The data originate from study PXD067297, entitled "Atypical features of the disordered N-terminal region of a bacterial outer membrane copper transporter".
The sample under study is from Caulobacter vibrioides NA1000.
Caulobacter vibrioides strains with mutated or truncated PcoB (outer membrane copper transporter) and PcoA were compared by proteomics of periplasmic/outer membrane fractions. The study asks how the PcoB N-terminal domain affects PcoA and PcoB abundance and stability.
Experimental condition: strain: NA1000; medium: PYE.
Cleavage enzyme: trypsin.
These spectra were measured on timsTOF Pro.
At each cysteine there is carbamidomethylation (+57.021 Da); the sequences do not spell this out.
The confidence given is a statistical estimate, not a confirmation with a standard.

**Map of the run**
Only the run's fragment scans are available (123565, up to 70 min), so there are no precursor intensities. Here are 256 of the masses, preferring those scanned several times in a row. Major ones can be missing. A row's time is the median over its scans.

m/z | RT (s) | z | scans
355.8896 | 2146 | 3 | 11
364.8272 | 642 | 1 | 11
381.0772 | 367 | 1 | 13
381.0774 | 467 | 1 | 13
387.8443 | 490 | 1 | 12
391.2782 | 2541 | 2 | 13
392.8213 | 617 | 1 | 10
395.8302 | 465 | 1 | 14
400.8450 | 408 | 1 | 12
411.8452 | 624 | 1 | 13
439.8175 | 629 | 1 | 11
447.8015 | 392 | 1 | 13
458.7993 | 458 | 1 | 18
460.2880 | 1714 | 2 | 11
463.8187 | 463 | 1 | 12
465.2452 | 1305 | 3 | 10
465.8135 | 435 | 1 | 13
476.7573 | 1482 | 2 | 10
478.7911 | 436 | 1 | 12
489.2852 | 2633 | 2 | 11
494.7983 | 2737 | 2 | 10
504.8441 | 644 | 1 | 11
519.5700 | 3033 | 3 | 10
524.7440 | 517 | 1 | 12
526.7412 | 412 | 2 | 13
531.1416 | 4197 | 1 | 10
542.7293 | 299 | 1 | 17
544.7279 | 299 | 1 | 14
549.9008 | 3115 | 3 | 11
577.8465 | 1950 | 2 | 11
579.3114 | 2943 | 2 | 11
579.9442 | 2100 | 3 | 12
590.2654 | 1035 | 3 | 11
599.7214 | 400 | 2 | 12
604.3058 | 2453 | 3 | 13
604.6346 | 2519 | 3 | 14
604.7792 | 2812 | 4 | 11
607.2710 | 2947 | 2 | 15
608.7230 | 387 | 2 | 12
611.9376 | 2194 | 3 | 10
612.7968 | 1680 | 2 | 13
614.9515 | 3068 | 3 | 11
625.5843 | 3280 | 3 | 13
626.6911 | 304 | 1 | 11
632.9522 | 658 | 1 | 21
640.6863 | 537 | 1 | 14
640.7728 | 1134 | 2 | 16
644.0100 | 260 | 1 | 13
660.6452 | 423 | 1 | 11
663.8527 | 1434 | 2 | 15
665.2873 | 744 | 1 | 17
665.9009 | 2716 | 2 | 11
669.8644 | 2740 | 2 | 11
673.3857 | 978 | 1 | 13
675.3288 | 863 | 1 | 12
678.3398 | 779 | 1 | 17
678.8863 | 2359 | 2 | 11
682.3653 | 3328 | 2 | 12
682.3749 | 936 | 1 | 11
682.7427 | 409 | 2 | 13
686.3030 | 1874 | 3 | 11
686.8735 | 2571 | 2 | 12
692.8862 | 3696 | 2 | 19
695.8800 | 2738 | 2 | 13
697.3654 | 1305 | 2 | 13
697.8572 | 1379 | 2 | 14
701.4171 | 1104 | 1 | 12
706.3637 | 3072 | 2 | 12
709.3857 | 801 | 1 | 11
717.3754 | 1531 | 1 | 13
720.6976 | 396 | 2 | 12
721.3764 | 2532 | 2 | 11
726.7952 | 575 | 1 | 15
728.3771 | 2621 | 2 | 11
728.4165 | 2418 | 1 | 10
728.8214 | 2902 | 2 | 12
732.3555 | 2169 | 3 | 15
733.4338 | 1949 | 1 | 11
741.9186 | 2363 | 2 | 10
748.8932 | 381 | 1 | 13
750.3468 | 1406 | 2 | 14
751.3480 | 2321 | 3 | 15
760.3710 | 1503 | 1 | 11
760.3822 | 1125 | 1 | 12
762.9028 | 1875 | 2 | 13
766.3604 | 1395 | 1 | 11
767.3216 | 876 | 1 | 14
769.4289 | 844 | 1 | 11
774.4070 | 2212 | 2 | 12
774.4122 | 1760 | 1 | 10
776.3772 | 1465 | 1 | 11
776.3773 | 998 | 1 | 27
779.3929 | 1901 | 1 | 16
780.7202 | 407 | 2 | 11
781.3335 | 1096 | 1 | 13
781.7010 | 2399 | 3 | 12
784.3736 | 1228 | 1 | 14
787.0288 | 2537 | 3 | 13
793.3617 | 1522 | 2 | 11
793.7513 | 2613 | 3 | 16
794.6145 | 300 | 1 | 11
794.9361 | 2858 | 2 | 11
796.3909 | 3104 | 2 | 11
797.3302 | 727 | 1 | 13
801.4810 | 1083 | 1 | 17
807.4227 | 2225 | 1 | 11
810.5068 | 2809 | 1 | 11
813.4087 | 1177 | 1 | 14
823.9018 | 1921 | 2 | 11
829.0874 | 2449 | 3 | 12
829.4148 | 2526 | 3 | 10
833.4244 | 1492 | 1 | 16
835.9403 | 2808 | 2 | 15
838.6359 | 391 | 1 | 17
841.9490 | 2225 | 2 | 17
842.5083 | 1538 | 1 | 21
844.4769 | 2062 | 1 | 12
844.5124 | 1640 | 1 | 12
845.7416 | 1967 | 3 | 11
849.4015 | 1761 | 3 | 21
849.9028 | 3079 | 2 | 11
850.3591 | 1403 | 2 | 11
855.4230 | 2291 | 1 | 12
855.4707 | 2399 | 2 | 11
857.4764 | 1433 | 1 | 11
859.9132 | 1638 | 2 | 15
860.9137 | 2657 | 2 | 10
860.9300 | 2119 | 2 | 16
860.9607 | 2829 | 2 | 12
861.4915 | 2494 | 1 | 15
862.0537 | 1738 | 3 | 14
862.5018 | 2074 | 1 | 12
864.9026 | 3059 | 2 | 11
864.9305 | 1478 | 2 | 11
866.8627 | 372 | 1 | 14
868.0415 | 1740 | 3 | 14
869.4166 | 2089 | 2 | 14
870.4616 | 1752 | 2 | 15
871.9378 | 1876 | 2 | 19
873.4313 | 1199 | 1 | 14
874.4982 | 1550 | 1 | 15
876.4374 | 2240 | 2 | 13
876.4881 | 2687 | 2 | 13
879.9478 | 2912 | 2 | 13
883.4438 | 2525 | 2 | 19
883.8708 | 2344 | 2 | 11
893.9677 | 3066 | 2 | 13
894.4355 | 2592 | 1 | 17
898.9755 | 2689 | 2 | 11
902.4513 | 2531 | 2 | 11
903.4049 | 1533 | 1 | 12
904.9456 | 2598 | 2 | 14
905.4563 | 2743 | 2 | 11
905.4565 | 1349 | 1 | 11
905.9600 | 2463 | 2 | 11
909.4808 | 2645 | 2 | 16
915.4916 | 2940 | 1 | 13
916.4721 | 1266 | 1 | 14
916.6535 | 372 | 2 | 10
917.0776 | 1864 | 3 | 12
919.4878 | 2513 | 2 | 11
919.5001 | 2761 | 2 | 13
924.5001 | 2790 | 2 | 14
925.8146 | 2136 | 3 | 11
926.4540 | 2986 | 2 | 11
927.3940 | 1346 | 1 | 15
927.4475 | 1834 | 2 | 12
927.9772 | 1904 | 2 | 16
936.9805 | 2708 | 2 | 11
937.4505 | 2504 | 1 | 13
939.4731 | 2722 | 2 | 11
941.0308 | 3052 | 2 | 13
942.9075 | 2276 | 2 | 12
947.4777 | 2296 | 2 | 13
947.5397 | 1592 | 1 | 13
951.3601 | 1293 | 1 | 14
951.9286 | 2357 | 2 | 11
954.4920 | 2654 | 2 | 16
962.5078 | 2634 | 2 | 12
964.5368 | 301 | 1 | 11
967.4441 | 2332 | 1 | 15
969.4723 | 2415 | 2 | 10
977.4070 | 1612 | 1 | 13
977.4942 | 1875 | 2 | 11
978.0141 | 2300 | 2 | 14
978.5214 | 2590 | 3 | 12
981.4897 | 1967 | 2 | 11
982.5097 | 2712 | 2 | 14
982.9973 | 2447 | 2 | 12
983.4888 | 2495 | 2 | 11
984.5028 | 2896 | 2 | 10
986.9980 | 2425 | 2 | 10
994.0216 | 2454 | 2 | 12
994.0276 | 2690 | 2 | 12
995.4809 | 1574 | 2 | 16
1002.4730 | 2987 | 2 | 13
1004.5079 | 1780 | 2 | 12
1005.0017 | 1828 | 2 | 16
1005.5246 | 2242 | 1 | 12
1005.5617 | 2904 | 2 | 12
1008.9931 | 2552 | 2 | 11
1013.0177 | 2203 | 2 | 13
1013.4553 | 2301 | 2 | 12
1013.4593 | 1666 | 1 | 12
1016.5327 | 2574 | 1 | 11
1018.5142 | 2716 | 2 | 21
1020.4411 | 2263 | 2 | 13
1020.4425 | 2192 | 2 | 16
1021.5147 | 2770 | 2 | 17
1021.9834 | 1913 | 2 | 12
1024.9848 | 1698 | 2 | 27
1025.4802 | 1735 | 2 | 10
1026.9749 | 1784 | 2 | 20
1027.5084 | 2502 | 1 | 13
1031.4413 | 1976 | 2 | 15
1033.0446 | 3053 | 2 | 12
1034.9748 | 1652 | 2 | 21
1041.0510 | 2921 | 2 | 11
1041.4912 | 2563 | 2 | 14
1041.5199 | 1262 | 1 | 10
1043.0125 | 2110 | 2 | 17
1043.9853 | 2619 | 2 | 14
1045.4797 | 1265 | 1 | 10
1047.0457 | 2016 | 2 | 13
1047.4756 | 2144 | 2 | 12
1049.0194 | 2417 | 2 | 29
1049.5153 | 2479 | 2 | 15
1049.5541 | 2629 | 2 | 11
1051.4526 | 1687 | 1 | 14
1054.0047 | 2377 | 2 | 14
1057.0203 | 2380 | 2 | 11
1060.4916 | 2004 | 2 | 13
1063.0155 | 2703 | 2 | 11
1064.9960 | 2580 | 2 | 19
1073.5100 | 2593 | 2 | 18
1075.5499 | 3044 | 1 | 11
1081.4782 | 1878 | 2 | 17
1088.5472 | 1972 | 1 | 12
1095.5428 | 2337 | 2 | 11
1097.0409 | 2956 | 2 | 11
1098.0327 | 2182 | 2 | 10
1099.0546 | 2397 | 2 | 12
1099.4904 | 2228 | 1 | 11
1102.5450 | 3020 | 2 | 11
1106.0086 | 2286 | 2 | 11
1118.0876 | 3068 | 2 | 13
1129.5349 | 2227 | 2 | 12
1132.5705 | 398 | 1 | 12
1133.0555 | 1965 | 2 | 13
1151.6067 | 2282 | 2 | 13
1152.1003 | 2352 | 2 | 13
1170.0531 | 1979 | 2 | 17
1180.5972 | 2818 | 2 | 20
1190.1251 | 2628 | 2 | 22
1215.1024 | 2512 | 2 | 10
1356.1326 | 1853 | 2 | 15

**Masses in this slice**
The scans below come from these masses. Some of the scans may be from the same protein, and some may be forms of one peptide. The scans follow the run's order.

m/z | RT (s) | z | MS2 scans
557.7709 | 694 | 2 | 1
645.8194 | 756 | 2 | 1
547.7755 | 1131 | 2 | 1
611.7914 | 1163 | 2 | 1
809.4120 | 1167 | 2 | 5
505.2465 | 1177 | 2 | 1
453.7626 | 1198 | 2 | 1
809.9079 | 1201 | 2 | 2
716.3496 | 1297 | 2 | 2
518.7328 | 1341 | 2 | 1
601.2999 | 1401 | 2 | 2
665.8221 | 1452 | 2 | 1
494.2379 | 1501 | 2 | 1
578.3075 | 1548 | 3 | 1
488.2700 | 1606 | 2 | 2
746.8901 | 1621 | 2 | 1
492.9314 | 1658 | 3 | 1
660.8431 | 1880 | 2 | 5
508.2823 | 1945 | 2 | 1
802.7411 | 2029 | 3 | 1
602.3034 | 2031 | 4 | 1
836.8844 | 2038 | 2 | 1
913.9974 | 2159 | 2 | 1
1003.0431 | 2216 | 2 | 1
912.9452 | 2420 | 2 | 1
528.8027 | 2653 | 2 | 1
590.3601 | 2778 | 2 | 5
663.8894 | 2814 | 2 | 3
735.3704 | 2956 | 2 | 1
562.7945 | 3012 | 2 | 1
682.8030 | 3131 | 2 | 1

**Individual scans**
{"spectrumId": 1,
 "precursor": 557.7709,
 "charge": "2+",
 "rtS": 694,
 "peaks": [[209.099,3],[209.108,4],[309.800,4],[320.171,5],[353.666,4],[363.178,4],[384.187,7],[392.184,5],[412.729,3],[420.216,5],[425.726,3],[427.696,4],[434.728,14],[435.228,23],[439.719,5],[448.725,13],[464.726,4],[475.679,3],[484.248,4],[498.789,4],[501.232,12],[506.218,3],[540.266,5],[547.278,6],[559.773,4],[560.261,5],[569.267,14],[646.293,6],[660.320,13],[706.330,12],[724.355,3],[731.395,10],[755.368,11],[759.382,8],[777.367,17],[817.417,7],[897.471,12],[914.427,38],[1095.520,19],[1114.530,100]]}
What each peak is:
ion	m/z
y6+	569.267
y7+ +H	706.330
y7++	353.666
y8+ +A	777.367
y9+ +H	914.427
y10++ +S	501.232
b7+	660.320
b8+ +V	759.382
b9++ +H	448.725
b10++ +A	484.248
b3-H2O+	320.171
b9-H2O++	439.719
a8+	731.395
Assignment: LSHAHGGVHAE (confidence 0.99)

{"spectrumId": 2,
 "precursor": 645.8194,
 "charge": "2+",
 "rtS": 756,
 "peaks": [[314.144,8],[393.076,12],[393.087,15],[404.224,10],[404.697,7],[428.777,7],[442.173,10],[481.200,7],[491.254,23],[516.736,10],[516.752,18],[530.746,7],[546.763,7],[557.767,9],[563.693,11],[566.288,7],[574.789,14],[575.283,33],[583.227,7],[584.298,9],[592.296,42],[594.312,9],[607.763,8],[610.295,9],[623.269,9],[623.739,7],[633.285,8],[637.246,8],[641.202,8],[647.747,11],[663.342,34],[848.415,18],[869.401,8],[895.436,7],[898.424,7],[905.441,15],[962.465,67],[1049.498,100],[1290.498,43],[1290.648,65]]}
What each peak is:
ion	m/z
y3+ +TQR	404.224
y4+ +S	491.254
y5+ +T	592.296
y6+ +A	663.342
y8+ +GQ	848.415
y9+ +G	905.441
y10+ +G	962.465
y11+ +S	1049.498
y12++ +V	574.789
y13++ +A	610.295
y5-NH3+	575.283
y11-NH3++	516.736
b11-H2O+	869.401
internal GGQA	314.144
Assignment: AAVSGGGQATSTQR (confidence 0.99)

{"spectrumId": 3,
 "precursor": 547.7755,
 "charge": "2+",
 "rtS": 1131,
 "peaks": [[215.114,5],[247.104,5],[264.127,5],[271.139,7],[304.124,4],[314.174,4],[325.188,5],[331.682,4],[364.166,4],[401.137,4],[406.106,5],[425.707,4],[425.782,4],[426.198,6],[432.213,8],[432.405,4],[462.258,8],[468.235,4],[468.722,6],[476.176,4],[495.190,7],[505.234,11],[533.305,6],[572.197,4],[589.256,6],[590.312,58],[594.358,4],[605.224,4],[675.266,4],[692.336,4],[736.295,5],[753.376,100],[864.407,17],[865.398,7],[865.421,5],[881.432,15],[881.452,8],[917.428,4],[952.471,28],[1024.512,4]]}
What each peak is:
ion	m/z
y4+	462.258
y6+ +GA	590.312
y7+ +Y	753.376
y8+ +Q	881.432
y9+ +A	952.471
b5+	505.234
y8-NH3+	864.407
y8-H2O++	432.213
internal AAQ	271.139
Assignment: AAAQYGADSIK (confidence 0.99)

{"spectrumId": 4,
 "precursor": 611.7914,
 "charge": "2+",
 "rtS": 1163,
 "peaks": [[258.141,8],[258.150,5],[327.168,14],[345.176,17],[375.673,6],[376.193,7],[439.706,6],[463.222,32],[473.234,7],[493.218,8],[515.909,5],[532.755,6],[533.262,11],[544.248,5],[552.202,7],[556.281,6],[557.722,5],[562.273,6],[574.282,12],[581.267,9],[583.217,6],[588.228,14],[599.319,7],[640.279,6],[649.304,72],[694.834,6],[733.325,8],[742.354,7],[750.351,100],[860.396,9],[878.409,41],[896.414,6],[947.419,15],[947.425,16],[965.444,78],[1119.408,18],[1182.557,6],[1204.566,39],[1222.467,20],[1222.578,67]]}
What each peak is:
ion	m/z
y3+ +NSR	376.193
y4+ +S	463.222
y5+ +W	649.304
y6+ +T	750.351
y7+ +Q	878.409
y7++	439.706
y8+ +S	965.444
y9++ +V	532.755
b3+ +TGV	258.141
b4+ +S	345.176
b5+ +Q	473.234
b6+ +T	574.282
y6-NH3+	733.325
y7-H2O+	860.396
y8-H2O+	947.425
b4-H2O+	327.168
b7-H2O+	742.354
precursor+	1222.578
Assignment: TGVSQTWSNSR (confidence 0.99)

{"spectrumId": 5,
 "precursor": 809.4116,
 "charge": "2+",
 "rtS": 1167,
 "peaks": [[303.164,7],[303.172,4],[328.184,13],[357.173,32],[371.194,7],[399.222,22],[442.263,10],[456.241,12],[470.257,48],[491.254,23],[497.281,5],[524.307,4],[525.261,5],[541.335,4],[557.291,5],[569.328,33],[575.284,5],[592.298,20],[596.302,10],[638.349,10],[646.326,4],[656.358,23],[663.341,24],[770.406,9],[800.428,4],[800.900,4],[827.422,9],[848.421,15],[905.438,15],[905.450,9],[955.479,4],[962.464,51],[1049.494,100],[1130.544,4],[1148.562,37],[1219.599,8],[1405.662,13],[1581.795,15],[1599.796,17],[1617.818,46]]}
Compared with scan 2, the neutral mass is about 327.18 Da heavier. Shared peaks include scan 2's y4+, y5+, y6+, y8+, y9+, y10+ and y11+.
What each peak is:
ion	m/z
y2+ +QR	303.172
y4+ +ST	491.254
y5+ +T	592.298
y6+ +A	663.341
y8+ +GQ	848.421
y9+ +G	905.438
y10+ +G	962.464
y11+ +S	1049.494
y12+ +V	1148.562
y13+ +A	1219.599
y15+ +DA	1405.662
b3+ +VID	328.184
b4+ +A	399.222
b5+ +A	470.257
b6+ +V	569.328
b7+ +S	656.358
b9+ +GG	770.406
b10+ +G	827.422
b11+ +Q	955.479
y5-NH3+	575.284
y12-H2O+	1130.544
b7-H2O+	638.349
a5+	442.263
a6+	541.335
precursor-NH3++	800.900
precursor+	1617.818
internal DAAV	357.173
internal IDAA	371.194
Assignment: VIDAAVSGGGQATSTQR (confidence 0.99)

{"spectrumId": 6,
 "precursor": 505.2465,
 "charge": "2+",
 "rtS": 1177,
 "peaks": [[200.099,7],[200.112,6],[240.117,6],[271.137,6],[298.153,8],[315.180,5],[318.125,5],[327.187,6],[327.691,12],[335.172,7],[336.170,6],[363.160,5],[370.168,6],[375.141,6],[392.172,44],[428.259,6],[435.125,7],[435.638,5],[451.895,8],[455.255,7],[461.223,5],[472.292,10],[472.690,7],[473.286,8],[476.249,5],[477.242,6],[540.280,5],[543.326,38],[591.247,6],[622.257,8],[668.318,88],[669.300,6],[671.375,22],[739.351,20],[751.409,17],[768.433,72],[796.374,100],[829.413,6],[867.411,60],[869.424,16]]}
What each peak is:
ion	m/z
y3+ +GCR	392.172
y5+ +YI	668.318
y6+ +A	739.351
y7+ +G	796.374
y8+ +A	867.411
b4+	271.137
y2-NH3+	318.125
y3-NH3+	375.141
Assignment: AAAGAYIGCR (confidence 0.99)

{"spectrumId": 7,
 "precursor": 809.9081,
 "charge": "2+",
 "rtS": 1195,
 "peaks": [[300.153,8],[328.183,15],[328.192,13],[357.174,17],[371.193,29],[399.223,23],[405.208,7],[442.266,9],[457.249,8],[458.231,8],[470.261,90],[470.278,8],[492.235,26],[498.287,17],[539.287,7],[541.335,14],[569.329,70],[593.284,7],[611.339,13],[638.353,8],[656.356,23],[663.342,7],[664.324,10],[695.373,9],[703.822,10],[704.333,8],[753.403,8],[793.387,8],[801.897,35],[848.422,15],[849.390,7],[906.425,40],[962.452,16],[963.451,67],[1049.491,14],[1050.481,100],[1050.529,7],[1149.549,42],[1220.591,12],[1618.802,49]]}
Relative to scan 5, this peptide measures about 0.99 Da heavier. Recurring here: that scan's b3+, b4+, b5+, b6+ and b7+. Moved by the same mass: that scan's y4+ to 492.235, y5+ to 593.284, y6+ to 664.324, y9+ to 906.425, y10+ to 963.451.
What each peak is:
ion	m/z
y3+ +TQ[Deamidated]R	405.208
y4+ +S	492.235
y5+ +T	593.284
y6+ +A	664.324
y8+ +GQ	849.390
y9+ +G	906.425
y10+ +G	963.451
y11+ +S	1050.481
y12+ +V	1149.549
y13+ +A	1220.591
y15++ +DA	703.822
b3+ +VID	328.183
b4+ +A	399.223
b5+ +A	470.261
b6+ +V	569.329
b7+ +S	656.356
b7-H2O+	638.353
b8-H2O+	695.373
a5+	442.266
a6+	541.335
precursor+	1618.802
internal IDA	300.153
internal DAAV	357.174
internal IDAA	371.193
Assignment: VIDAAVSGGGQATSTQ[Deamidated]R (confidence 0.95)

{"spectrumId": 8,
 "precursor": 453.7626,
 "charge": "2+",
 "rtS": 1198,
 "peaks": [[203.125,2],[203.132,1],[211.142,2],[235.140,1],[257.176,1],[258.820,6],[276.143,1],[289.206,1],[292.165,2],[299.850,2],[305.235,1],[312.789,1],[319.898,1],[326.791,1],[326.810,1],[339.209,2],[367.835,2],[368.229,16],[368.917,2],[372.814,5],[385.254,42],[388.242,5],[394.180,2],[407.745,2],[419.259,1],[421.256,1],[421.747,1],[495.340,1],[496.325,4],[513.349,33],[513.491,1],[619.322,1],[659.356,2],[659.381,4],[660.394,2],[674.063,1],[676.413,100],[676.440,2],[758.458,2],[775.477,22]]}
What each peak is:
ion	m/z
y3+ +PLR	385.254
y4+ +K	513.349
y4++	257.176
y5+ +Y	676.413
y6+ +V	775.477
y6++	388.242
b3+ +MVY	394.180
b5+ +KP	619.322
y3-NH3+	368.229
y4-H2O+	495.340
y4-NH3+	496.325
y5-NH3+	659.381
y6-NH3+	758.458
a2+	203.125
internal PL	211.142
internal YK	292.165
Assignment: MVYKPLR (confidence 0.99)

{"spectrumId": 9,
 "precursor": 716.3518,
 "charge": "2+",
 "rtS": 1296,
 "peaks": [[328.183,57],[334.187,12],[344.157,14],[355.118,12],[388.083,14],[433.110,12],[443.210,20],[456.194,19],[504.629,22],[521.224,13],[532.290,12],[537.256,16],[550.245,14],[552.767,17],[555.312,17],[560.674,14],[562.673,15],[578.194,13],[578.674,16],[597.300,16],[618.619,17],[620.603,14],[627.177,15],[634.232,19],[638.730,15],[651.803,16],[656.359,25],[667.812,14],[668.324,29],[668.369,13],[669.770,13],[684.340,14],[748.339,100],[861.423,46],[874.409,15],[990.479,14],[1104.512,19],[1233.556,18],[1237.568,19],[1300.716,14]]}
What each peak is:
ion	m/z
y7+	748.339
y8+ +L	861.423
y10+ +DQ	1104.512
y10++	552.767
y11+ +E	1233.556
b3+ +VVE	328.183
b4+ +D	443.210
Assignment: VVEDQLGCPTSAR (confidence 0.90)

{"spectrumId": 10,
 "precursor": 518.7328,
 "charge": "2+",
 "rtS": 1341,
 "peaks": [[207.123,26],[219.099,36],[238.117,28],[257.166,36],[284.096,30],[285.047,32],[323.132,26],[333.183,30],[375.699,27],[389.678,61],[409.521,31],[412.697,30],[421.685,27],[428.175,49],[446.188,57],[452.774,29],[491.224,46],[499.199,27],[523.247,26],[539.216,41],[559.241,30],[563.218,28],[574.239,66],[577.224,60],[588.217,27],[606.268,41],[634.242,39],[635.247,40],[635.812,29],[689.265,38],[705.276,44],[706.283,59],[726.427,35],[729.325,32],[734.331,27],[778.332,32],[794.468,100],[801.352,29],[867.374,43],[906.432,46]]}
What each peak is:
ion	m/z
y2+ +AE	219.099
b5+	563.218
b6+ +A	634.242
b7+ +A	705.276
b8-NH3+	801.352
Assignment: MQSTDAALAE (confidence 0.75); alternatively something else (confidence 0.25)

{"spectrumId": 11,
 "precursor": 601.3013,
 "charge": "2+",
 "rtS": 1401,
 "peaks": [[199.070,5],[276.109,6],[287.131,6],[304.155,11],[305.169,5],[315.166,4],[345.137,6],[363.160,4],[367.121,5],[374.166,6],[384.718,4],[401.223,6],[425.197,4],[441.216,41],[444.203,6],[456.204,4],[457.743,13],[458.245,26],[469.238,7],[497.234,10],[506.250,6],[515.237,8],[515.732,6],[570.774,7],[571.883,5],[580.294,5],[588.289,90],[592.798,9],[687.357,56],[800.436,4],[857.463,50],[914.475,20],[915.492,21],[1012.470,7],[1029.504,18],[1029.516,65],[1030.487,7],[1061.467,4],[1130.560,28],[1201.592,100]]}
What each peak is:
ion	m/z
y3+ +HER	441.216
y4+ +F	588.289
y5+ +V	687.357
y6+ +L	800.436
y7+ +G	857.463
y8+ +G	914.475
y8++	457.743
y9+ +D	1029.516
y10+ +T	1130.560
b4+	345.137
b6+ +GL	515.237
y2-NH3+	287.131
y9-NH3+	1012.470
y9-H2O++	506.250
b6-H2O+	497.234
precursor-NH3++	592.798
precursor+	1201.592
Assignment: ATDGGLVFHER (confidence 0.99)

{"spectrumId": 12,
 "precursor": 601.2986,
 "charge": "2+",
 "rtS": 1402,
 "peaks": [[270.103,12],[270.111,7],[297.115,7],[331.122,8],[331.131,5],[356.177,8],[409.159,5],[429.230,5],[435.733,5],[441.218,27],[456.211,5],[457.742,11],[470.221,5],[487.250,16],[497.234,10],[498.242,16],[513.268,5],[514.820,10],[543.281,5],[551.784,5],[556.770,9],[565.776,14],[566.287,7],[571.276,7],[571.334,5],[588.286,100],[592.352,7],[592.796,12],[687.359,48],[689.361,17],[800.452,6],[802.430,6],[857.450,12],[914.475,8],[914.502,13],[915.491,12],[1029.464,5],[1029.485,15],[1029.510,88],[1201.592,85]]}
Same precursor as scan 11 and at about the same time. The peaks in common include that scan's y3+, y4+, y5+, y6+, y7+, y8+, y8++ and y9+.
What each peak is:
ion	m/z
y3+ +HER	441.218
y4+ +F	588.286
y5+ +V	687.359
y6+ +L	800.452
y7+ +G	857.450
y7++	429.230
y8+ +G	914.475
y8++	457.742
y9+ +D	1029.510
y10++ +T	565.776
y10-H2O++	556.770
b3-H2O+	270.111
b6-H2O+	497.234
precursor-NH3++	592.796
precursor+	1201.592
internal TDGG	331.122
Assignment: ATDGGLVFHER (confidence 0.99)

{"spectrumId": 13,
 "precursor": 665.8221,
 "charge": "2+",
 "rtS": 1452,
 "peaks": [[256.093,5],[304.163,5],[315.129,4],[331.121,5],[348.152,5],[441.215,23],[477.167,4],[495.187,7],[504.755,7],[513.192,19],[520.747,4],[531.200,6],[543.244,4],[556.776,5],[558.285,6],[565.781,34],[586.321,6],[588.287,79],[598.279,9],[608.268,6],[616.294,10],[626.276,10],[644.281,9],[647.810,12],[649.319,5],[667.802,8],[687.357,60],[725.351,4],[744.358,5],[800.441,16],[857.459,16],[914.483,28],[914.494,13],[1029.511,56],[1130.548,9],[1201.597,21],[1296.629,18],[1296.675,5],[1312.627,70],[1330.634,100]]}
Relative to scan 11, the neutral mass is about 129.04 Da heavier. Recurring here: scan 11's y3+, y4+, y5+, y6+, y7+, y8+, y9+ and y10+. Moved by the same mass: scan 11's b6+ to 644.281 (b7+ here).
What each peak is:
ion	m/z
y2+ +ER	304.163
y3+ +H	441.215
y4+ +F	588.287
y5+ +V	687.357
y6+ +L	800.441
y7+ +G	857.459
y8+ +G	914.483
y9+ +D	1029.511
y10+ +T	1130.548
y10++	565.781
y11+ +A	1201.597
b6+	531.200
b7+ +L	644.281
y10-H2O++	556.776
b6-H2O+	513.192
b7-H2O+	626.276
b8-H2O+	725.351
a7+	616.294
precursor+	1330.634
internal TDGG	331.121
Assignment: EATDGGLVFHER (confidence 0.99)

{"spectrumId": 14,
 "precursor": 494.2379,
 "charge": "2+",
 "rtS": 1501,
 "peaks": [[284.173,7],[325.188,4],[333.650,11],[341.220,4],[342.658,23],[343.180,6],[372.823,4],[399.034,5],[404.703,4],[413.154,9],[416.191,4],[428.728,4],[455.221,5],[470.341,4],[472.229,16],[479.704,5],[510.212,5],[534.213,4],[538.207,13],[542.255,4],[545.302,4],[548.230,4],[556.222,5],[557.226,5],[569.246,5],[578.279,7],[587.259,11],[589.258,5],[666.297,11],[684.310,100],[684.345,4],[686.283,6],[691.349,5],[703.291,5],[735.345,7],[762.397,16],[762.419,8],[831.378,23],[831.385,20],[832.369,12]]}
What each peak is:
ion	m/z
y2+ +HK	284.173
y4+ +MG	472.229
y5+ +D	587.259
y6+ +P	684.310
y6++	342.658
y7+ +F	831.385
y7++	416.191
y5-H2O+	569.246
y6-H2O+	666.297
y6-H2O++	333.650
b7-H2O+	686.283
internal PDMGH	538.207
Assignment: GVFPDMGHK (confidence 0.99)

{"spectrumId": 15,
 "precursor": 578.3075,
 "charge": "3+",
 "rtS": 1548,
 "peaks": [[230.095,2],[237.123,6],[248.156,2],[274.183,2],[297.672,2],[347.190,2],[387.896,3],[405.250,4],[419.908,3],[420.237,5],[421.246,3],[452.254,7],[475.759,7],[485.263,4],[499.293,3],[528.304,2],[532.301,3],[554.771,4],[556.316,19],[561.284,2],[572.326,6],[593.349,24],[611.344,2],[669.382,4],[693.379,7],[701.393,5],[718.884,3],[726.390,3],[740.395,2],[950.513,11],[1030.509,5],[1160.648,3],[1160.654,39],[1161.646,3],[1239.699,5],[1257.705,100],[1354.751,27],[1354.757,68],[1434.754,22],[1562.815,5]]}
What each peak is:
ion	m/z
y2+ +VR	274.183
y5+ +PAG	499.293
y6+ +G	556.316
y7+ +H	693.379
y7++	347.190
y10+ +GTV	950.513
y10++	475.759
y11++ +I	532.301
y12+ +P	1160.654
y13+ +P	1257.705
y14+ +P	1354.757
y14+++	452.254
y12-NH3++	572.326
y13-H2O+	1239.699
y14-NH3++	669.382
y15-NH3++	726.390
a2+	237.123
internal PPPI	405.250
Assignment: YTNPPPIGTVHGPAGVR (confidence 0.99)

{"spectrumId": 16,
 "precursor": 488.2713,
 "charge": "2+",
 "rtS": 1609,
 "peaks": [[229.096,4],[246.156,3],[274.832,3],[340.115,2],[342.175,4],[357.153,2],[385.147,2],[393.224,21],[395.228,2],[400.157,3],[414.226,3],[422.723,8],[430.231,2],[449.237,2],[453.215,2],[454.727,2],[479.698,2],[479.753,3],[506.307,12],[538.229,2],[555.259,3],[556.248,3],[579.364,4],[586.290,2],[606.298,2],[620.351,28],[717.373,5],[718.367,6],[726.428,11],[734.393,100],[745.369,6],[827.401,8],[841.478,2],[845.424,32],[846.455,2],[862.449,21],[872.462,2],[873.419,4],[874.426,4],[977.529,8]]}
What each peak is:
ion	m/z
y2+ +AR	246.156
y3+ +F	393.224
y4+ +I	506.307
y5+ +N	620.351
y6+ +N	734.393
y7+ +Q	862.449
y6-NH3+	717.373
y7-NH3+	845.424
precursor-NH3++	479.753
internal NNI	342.175
internal QNN	357.153
Assignment: LQNNIFAR (confidence 0.99)

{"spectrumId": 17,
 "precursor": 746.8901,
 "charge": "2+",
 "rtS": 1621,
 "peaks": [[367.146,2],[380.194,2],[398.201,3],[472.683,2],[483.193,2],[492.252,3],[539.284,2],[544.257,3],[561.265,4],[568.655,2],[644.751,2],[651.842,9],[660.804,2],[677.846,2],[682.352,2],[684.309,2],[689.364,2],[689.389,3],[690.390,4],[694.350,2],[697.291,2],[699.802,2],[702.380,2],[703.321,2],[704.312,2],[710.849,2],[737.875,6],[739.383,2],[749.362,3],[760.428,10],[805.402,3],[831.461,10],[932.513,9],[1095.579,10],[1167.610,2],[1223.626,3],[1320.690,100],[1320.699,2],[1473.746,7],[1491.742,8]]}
What each peak is:
ion	m/z
y6+	689.389
y7+ +A	760.428
y8+ +A	831.461
y9+ +T	932.513
y10+ +Y	1095.579
y12+ +GA	1223.626
y13+ +P	1320.690
b5+	398.201
b6+ +Y	561.265
y10-H2O++	539.284
y13-H2O++	651.842
b5-H2O+	380.194
precursor-H2O++	737.875
Assignment: ATPGAYTAASTVNLR (confidence 0.99)

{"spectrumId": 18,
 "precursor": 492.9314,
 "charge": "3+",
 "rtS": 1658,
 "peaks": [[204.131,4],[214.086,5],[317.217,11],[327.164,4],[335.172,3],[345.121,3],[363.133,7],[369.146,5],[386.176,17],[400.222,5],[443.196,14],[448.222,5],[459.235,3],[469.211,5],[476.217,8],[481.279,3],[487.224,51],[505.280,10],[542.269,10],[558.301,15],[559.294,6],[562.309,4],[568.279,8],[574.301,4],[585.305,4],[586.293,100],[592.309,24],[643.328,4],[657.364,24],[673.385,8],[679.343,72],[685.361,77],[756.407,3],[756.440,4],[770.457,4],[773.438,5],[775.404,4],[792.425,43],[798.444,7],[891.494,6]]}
What each peak is:
ion	m/z
y2+ +GK	204.131
y3+ +I	317.217
y5+ +GM	505.280
y6+ +S	592.309
y7+ +S	679.343
y8+ +L	792.425
y9+ +V	891.494
b3+ +RND	386.176
b4+ +T	487.224
b5+ +V	586.293
b6+ +V	685.361
b7+ +L	798.444
y6-H2O+	574.301
y8-NH3+	775.404
b4-H2O+	469.211
b5-H2O+	568.279
a5+	558.301
a6+	657.364
internal SSGM	363.133
Assignment: RNDTVVLSSGMIGK (confidence 0.99)

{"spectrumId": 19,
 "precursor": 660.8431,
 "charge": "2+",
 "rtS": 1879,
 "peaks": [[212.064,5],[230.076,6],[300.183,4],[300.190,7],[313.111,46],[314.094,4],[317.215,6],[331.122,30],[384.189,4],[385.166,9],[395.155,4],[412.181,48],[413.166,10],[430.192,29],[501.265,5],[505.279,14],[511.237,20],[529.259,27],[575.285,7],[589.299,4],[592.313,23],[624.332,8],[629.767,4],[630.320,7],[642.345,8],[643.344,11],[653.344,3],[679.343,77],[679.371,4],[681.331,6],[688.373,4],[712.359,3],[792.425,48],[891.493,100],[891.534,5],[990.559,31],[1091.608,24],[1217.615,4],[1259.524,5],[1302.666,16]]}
Against scan 18, this peptide measures about 156.10 Da lighter. The peaks in common include that scan's y3+, y5+, y6+, y7+, y8+ and y9+. Moved by the same mass: that scan's b3+ to 230.076 (b2+ here), b4+ to 331.122 (b3+ here), b5+ to 430.192 (b4+ here), b6+ to 529.259 (b5+ here), b7+ to 642.345 (b6+ here).
What each peak is:
ion	m/z
y3+ +IGK	317.215
y5+ +GM	505.279
y6+ +S	592.313
y7+ +S	679.343
y8+ +L	792.425
y9+ +V	891.493
y10+ +V	990.559
y11+ +T	1091.608
b2+ +ND	230.076
b3+ +T	331.122
b4+ +V	430.192
b5+ +V	529.259
b6+ +L	642.345
y3-NH3+	300.190
y6-NH3+	575.285
b2-H2O+	212.064
b3-H2O+	313.111
b3-NH3+	314.094
b4-H2O+	412.181
b4-NH3+	413.166
b6-H2O+	624.332
b7-NH3+	712.359
a5+	501.265
Assignment: NDTVVLSSGMIGK (confidence 0.99)

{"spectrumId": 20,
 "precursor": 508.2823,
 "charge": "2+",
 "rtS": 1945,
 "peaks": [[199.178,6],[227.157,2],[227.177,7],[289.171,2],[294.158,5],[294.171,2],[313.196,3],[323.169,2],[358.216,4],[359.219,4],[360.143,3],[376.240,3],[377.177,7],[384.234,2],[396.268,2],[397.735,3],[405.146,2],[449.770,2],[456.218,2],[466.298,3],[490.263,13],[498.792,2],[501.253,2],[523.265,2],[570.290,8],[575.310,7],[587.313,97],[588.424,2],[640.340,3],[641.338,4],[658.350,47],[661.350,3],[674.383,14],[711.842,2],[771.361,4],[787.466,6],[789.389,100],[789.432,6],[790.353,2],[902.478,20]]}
What each peak is:
ion	m/z
y3+ +SDR	377.177
y4+ +I	490.263
y5+ +P	587.313
y5++	294.158
y6+ +A	658.350
y7+ +M	789.389
y8+ +L	902.478
b2+ +LL	227.177
b3+ +M	358.216
y5-NH3+	570.290
y6-H2O+	640.340
a2+	199.178
Assignment: LLMAPISDR (confidence 0.99)

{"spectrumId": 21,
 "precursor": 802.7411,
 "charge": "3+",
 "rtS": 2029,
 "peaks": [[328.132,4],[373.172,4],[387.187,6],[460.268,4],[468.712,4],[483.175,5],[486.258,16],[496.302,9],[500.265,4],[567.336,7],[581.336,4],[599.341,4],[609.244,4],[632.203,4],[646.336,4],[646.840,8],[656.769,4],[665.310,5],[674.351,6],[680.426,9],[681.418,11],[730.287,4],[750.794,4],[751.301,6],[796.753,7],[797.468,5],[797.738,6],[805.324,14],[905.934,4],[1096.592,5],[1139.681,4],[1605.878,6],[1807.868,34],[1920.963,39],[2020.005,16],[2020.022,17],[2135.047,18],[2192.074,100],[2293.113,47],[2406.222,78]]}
What each peak is:
ion	m/z
y4+	496.302
y5+ +A	567.336
y6+ +I	680.426
y12++	646.336
y16+	1807.868
y17+ +I	1920.963
y18+ +V	2020.022
y19+ +D	2135.047
y20+ +G	2192.074
y21+ +T	2293.113
b4+	387.187
b5+ +V	486.258
b6+ +I	599.341
b6-H2O+	581.336
internal TGDV	373.172
Assignment: LTGDVITYDHPDNADVIAIAHR (confidence 0.90)

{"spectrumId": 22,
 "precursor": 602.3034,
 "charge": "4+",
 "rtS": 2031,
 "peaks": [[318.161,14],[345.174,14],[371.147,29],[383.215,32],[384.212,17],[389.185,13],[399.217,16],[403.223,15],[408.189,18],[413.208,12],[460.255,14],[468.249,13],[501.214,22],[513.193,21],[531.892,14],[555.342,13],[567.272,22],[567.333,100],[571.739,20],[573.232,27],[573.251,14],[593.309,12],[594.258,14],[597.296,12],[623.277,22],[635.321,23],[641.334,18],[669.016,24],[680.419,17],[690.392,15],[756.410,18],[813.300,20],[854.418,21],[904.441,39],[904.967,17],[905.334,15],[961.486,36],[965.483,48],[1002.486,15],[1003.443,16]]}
What each peak is:
ion	m/z
y3+ +AHR	383.215
y5+ +AI	567.333
y6+ +I	680.419
y16++	904.441
b5-H2O+	468.249
internal PDNAD	513.193
Assignment: LTGDVITYDHPDNADVIAIAHR (confidence 0.60); alternatively something else (confidence 0.40)

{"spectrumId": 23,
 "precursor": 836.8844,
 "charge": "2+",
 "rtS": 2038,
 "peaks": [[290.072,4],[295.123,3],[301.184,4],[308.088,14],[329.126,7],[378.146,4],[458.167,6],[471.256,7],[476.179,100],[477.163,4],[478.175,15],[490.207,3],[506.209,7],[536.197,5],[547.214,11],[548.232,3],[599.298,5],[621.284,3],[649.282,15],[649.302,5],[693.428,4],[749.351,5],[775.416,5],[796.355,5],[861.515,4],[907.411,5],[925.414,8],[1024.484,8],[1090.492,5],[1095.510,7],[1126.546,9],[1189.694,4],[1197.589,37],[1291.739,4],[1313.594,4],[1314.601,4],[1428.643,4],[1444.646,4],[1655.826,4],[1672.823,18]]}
What each peak is:
ion	m/z
y2+ +CE	308.088
y4+ +PA	476.179
y5+ +A	547.214
y8+ +QHL	925.414
y9+ +V	1024.484
y10+ +A	1095.510
y13+ +YDA	1444.646
b6+	649.282
b10+	1126.546
b11+ +A	1197.589
b11++	599.298
y4-H2O+	458.167
y8-H2O+	907.411
a6+	621.284
internal PAC	329.126
Assignment: LDYDAAVQHLAPACE (confidence 0.99)

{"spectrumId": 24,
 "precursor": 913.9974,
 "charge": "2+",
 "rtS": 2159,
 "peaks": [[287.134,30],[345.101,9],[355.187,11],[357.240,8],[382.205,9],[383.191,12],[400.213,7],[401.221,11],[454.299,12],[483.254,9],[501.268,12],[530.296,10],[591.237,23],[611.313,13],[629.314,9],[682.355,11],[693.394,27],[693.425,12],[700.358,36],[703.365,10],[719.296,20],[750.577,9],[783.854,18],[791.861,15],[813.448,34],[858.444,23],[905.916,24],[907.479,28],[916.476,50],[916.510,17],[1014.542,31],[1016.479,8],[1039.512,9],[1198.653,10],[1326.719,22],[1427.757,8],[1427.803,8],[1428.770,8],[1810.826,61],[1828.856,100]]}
What each peak is:
ion	m/z
y8+	858.444
y10+ +VG	1014.542
y12+ +AI	1198.653
y14+ +GA	1326.719
y15+ +T	1427.757
b3+ +TNA	287.134
b4+ +I	400.213
b5+ +T	501.268
b7+ +GA	629.314
b8+ +A	700.358
b9+ +I	813.448
b4-H2O+	382.205
b4-NH3+	383.191
b5-H2O+	483.254
b7-H2O+	611.313
b8-H2O+	682.355
y15+ iso1	1428.770
Assignment: TNAITGAAIVGGVCGQPIK (confidence 0.90)

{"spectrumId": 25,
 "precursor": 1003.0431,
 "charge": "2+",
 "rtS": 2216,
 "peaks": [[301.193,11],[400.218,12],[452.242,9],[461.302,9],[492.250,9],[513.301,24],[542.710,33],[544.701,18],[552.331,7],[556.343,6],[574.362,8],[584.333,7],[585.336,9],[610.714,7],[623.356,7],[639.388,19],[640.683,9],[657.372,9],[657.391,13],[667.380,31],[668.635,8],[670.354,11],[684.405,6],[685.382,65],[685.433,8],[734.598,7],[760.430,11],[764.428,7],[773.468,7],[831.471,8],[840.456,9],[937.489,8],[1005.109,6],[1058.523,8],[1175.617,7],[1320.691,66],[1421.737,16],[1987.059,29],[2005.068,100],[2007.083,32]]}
Relative to scan 17, this peptide measures about 512.31 Da heavier. Shared peaks include that scan's y7+, y8+ and y13+.
What each peak is:
ion	m/z
y7+	760.430
y8+ +A	831.471
y13+	1320.691
y14+ +T	1421.737
b5+	513.301
b6+ +A	584.333
b7+ +T	685.382
y5-NH3+	585.336
y19-H2O++	937.489
b7-H2O+	667.380
b8-H2O+	764.428
a3+	301.193
a6+	556.343
a7+	657.391
precursor+	2005.068
internal QSLA	400.218
Assignment: LQSLAATPGAYTAASTVNLR (confidence 0.90)

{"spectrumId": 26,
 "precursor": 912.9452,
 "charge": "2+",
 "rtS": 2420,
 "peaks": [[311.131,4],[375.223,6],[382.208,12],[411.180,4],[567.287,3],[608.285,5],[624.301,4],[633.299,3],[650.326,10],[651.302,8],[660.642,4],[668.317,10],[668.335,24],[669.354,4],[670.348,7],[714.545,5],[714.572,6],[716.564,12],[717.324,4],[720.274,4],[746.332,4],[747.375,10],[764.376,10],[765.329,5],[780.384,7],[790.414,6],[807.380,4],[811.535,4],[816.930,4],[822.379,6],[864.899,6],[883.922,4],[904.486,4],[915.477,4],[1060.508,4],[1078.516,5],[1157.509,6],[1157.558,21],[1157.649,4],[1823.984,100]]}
What each peak is:
ion	m/z
y4+	375.223
y7+ +GMS	650.326
y8+ +P	747.375
y11+ +PDT	1060.508
y12+ +P	1157.558
b4+	382.208
b7+ +GGA	567.287
b8+ +T	668.335
b12+	1078.516
b8-NH3+	651.302
Assignment: PLNGGGATPPDTPGMSLSGV (confidence 0.90)

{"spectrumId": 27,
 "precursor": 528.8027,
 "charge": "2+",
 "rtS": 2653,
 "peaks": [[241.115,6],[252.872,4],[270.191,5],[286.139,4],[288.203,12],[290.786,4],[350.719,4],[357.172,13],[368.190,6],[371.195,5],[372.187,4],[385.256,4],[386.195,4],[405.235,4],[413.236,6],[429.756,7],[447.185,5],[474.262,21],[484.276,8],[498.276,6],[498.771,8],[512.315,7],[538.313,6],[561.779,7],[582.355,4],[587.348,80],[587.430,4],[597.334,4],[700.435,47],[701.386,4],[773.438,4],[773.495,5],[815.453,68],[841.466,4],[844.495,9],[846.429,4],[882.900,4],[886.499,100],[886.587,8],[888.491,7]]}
What each peak is:
ion	m/z
y2+ +LR	288.203
y4+ +AD	474.262
y5+ +I	587.348
y6+ +I	700.435
y6++	350.719
y7+ +D	815.453
y8+ +A	886.499
b4+	357.172
y2-H2O+	270.191
y3-NH3+	386.195
y9-H2O++	484.276
internal VAD	286.139
internal ADII	413.236
Assignment: AVADIIADLR (confidence 0.99)

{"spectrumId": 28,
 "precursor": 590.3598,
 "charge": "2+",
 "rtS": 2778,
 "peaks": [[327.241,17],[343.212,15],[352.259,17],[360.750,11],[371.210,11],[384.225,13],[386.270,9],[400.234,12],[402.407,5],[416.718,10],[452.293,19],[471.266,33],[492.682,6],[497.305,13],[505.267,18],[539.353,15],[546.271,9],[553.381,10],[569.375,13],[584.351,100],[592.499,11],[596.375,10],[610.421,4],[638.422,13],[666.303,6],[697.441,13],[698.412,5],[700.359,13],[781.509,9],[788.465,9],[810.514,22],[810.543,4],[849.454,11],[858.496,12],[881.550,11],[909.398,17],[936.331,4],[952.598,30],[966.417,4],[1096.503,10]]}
What each peak is:
ion	m/z
y3+ +APR	343.212
y4+ +G	400.234
y5+ +A	471.266
y6+ +L	584.351
y7+ +L	697.441
y8+ +L	810.514
y9+ +A	881.550
y10+ +A	952.598
b7+	596.375
Assignment: GAVAALLLAGAPR (confidence 0.99)

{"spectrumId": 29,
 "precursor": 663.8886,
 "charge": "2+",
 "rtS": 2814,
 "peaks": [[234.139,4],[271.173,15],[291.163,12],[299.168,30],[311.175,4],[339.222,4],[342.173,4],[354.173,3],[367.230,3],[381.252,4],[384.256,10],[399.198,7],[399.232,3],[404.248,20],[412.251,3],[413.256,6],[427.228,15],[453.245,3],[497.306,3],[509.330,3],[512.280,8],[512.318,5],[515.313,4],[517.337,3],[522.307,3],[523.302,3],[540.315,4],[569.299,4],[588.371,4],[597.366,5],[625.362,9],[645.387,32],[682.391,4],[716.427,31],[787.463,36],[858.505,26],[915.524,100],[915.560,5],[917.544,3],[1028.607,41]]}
What each peak is:
ion	m/z
y3+ +GSK	291.163
y4+ +L	404.248
y5+ +L	517.337
y6+ +A	588.371
y7+ +G	645.387
y8+ +A	716.427
y9+ +A	787.463
y10+ +A	858.505
y11+ +G	915.524
y12+ +I	1028.607
b4+	299.168
b5+ +I	412.251
b7+ +GA	540.315
b9+ +AA	682.391
b7-H2O+	522.307
a4+	271.173
a5+	384.256
a7+	512.318
Assignment: GGALIGAAAGALLGSK (confidence 0.99)

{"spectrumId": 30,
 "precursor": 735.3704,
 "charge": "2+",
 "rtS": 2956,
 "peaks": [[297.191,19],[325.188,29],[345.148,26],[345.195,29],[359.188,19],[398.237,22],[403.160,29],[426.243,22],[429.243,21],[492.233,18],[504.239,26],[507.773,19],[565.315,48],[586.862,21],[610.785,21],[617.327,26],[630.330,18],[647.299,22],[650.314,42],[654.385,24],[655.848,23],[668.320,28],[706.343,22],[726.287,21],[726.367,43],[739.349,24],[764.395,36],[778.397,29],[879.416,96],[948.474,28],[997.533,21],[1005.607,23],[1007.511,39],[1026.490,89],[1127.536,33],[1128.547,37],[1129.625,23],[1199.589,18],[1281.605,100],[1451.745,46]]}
What each peak is:
ion	m/z
y4+	504.239
y5+ +L	617.327
y6+ +F	764.395
y7+ +D	879.416
y8+ +F	1026.490
y9+ +T	1127.536
y11++ +TA	650.314
b7+	706.343
y11-H2O+	1281.605
b4-H2O+	325.188
b9-H2O+	948.474
precursor-H2O++	726.367
y9+ iso1	1128.547
Assignment: VATATFDFLDVDR (confidence 0.99)

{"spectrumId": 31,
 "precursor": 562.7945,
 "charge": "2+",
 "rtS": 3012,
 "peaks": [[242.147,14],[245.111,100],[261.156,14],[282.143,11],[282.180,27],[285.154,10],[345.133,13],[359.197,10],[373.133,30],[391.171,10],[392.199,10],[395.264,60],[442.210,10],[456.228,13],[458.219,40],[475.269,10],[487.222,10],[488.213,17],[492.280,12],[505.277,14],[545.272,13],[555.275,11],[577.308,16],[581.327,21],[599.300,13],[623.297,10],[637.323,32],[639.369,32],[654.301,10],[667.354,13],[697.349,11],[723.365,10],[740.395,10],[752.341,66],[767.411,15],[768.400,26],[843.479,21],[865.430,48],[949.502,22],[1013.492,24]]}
What each peak is:
ion	m/z
y2+ +PE	245.111
y6+	639.369
b4+	373.133
b7+ +LPA	654.301
internal ALP	282.180
internal LPAL	395.264
Assignment: GEDALPALLPE (confidence 0.70); alternatively something else (confidence 0.30)

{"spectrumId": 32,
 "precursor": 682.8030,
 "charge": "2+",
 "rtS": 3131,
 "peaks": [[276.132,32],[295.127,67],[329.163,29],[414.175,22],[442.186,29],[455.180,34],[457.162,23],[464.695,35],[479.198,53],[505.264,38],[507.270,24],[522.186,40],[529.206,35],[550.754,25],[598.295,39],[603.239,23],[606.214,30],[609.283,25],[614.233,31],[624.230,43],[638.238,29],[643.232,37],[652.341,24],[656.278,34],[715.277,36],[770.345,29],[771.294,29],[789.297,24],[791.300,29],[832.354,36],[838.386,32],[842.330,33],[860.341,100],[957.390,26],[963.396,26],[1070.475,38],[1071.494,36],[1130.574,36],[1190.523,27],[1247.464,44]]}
What each peak is:
ion	m/z
y2+ +FE	295.127
y4+ +PL	505.264
y5+ +F	652.341
y7+ +EG	838.386
b9+	860.341
b10+ +P	957.390
b11+ +L	1070.475
b7-H2O+	638.238
b9-H2O+	842.330
Assignment: AGEGPDEGFPLFE (confidence 0.90)

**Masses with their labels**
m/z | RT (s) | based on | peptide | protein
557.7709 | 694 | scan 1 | LSHAHGGVHAE | dTDP-4-dehydrorhamnose reductase (A0A0H3C6R2)
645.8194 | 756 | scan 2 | AAVSGGGQATSTQR | 17 kDa surface antigen (A0A0H3C5P3)
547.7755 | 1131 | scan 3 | AAAQYGADSIK | gyrB
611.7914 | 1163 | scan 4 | TGVSQTWSNSR | 17 kDa surface antigen (A0A0H3C5P3)
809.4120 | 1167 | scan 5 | VIDAAVSGGGQATSTQR | 17 kDa surface antigen (A0A0H3C5P3)
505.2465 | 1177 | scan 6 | AAAGAYIGCR | 17 kDa surface antigen (A0A0H3C5P3)
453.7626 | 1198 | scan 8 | MVYKPLR | aroE
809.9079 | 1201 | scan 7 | VIDAAVSGGGQATSTQ[Deamidated]R | 17 kDa surface antigen (A0A0H3C5P3)
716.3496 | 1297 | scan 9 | VVEDQLGCPTSAR | dTDP-4-dehydrorhamnose reductase (A0A0H3C6R2)
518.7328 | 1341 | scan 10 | MQSTDAALAE (uncertain) | 17 kDa surface antigen (A0A0H3C5P3), if the peptide is right
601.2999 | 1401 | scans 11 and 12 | ATDGGLVFHER | Limonene-1,2-epoxide hydrolase (A0A0H3CC86)
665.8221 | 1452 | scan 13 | EATDGGLVFHER | Limonene-1,2-epoxide hydrolase (A0A0H3CC86)
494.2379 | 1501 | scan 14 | GVFPDMGHK | Phosphinothricin N-acetyltransferase (A0A0H3C6W1)
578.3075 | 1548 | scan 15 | YTNPPPIGTVHGPAGVR | Limonene-1,2-epoxide hydrolase (A0A0H3CC86)
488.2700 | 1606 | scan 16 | LQNNIFAR | Tetratricopeptide repeat family protein (A0A0H3C4K3)
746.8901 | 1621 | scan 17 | ATPGAYTAASTVNLR | 17 kDa surface antigen (A0A0H3C5P3)
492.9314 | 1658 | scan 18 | RNDTVVLSSGMIGK | Sec translocon accessory complex subunit YajC (A0A0H3CB17)
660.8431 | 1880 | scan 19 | NDTVVLSSGMIGK | Sec translocon accessory complex subunit YajC (A0A0H3CB17)
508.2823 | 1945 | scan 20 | LLMAPISDR | Tetratricopeptide repeat family protein (A0A0H3C4K3)
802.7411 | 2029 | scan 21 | LTGDVITYDHPDNADVIAIAHR | Tetratricopeptide repeat family protein (A0A0H3C4K3)
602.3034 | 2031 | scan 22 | LTGDVITYDHPDNADVIAIAHR (uncertain) | Tetratricopeptide repeat family protein (A0A0H3C4K3), if the peptide is right
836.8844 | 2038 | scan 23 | LDYDAAVQHLAPACE | Limonene-1,2-epoxide hydrolase (A0A0H3CC86)
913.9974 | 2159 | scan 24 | TNAITGAAIVGGVCGQPIK | aroE
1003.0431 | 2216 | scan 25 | LQSLAATPGAYTAASTVNLR | 17 kDa surface antigen (A0A0H3C5P3)
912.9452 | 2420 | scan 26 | PLNGGGATPPDTPGMSLSGV | Phosphinothricin N-acetyltransferase (A0A0H3C6W1)
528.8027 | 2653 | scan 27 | AVADIIADLR | dTDP-4-dehydrorhamnose reductase (A0A0H3C6R2)
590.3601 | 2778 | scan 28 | GAVAALLLAGAPR | aroE
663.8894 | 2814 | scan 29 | GGALIGAAAGALLGSK | 17 kDa surface antigen (A0A0H3C5P3)
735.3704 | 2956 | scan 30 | VATATFDFLDVDR | TonB-dependent receptor (A0A0H3C662)
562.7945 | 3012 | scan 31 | GEDALPALLPE (uncertain) | aroE, if the peptide is right
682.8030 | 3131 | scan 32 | AGEGPDEGFPLFE | Tetratricopeptide repeat family protein (A0A0H3C4K3)

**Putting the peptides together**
- Scans 1, 9 and 27: 3 peptides of dTDP-4-dehydrorhamnose reductase (CCNA_01198, A0A0H3C6R2). These scans cover residues 179-191, 235-245 and 285-294 of its 300 residues.
- Scans 2, 4, 5, 6, 7, 17, 25 and 29: 7 peptides of 17 kDa surface antigen (CCNA_00359, A0A0H3C5P3). These scans cover residues 51-66, 84-93, 112-122, 154-173 and 233-249 of its 265 residues. Scan 10 may belong here too.
- Scans 8, 24 and 28: 3 peptides of Shikimate dehydrogenase (NADP(+)) (aroE, B8GWW0). These scans cover residues 2-20, 143-155 and 225-231 of its 285 residues. Scan 31 may belong here too.
- Scans 11, 12, 13, 15 and 23: 4 peptides of Limonene-1,2-epoxide hydrolase (CCNA_03056, A0A0H3CC86). These scans cover residues 22-53 and 73-84 of its 129 residues.
- Scans 14 and 26: 2 peptides of Phosphinothricin N-acetyltransferase (CCNA_00984, A0A0H3C6W1). These scans cover residues 143-151 and 164-183 of its 183 residues.
- Scans 16, 20, 21 and 32: 4 peptides of Tetratricopeptide repeat family protein (CCNA_00141, A0A0H3C4K3). These scans cover residues 13-25, 77-98, 176-184 and 190-197 of its 271 residues. Scan 22 may belong here too.
- Scans 18 and 19: 2 peptides of Sec translocon accessory complex subunit YajC (CCNA_02071, A0A0H3CB17). These scans cover residues 47-60 of its 103 residues.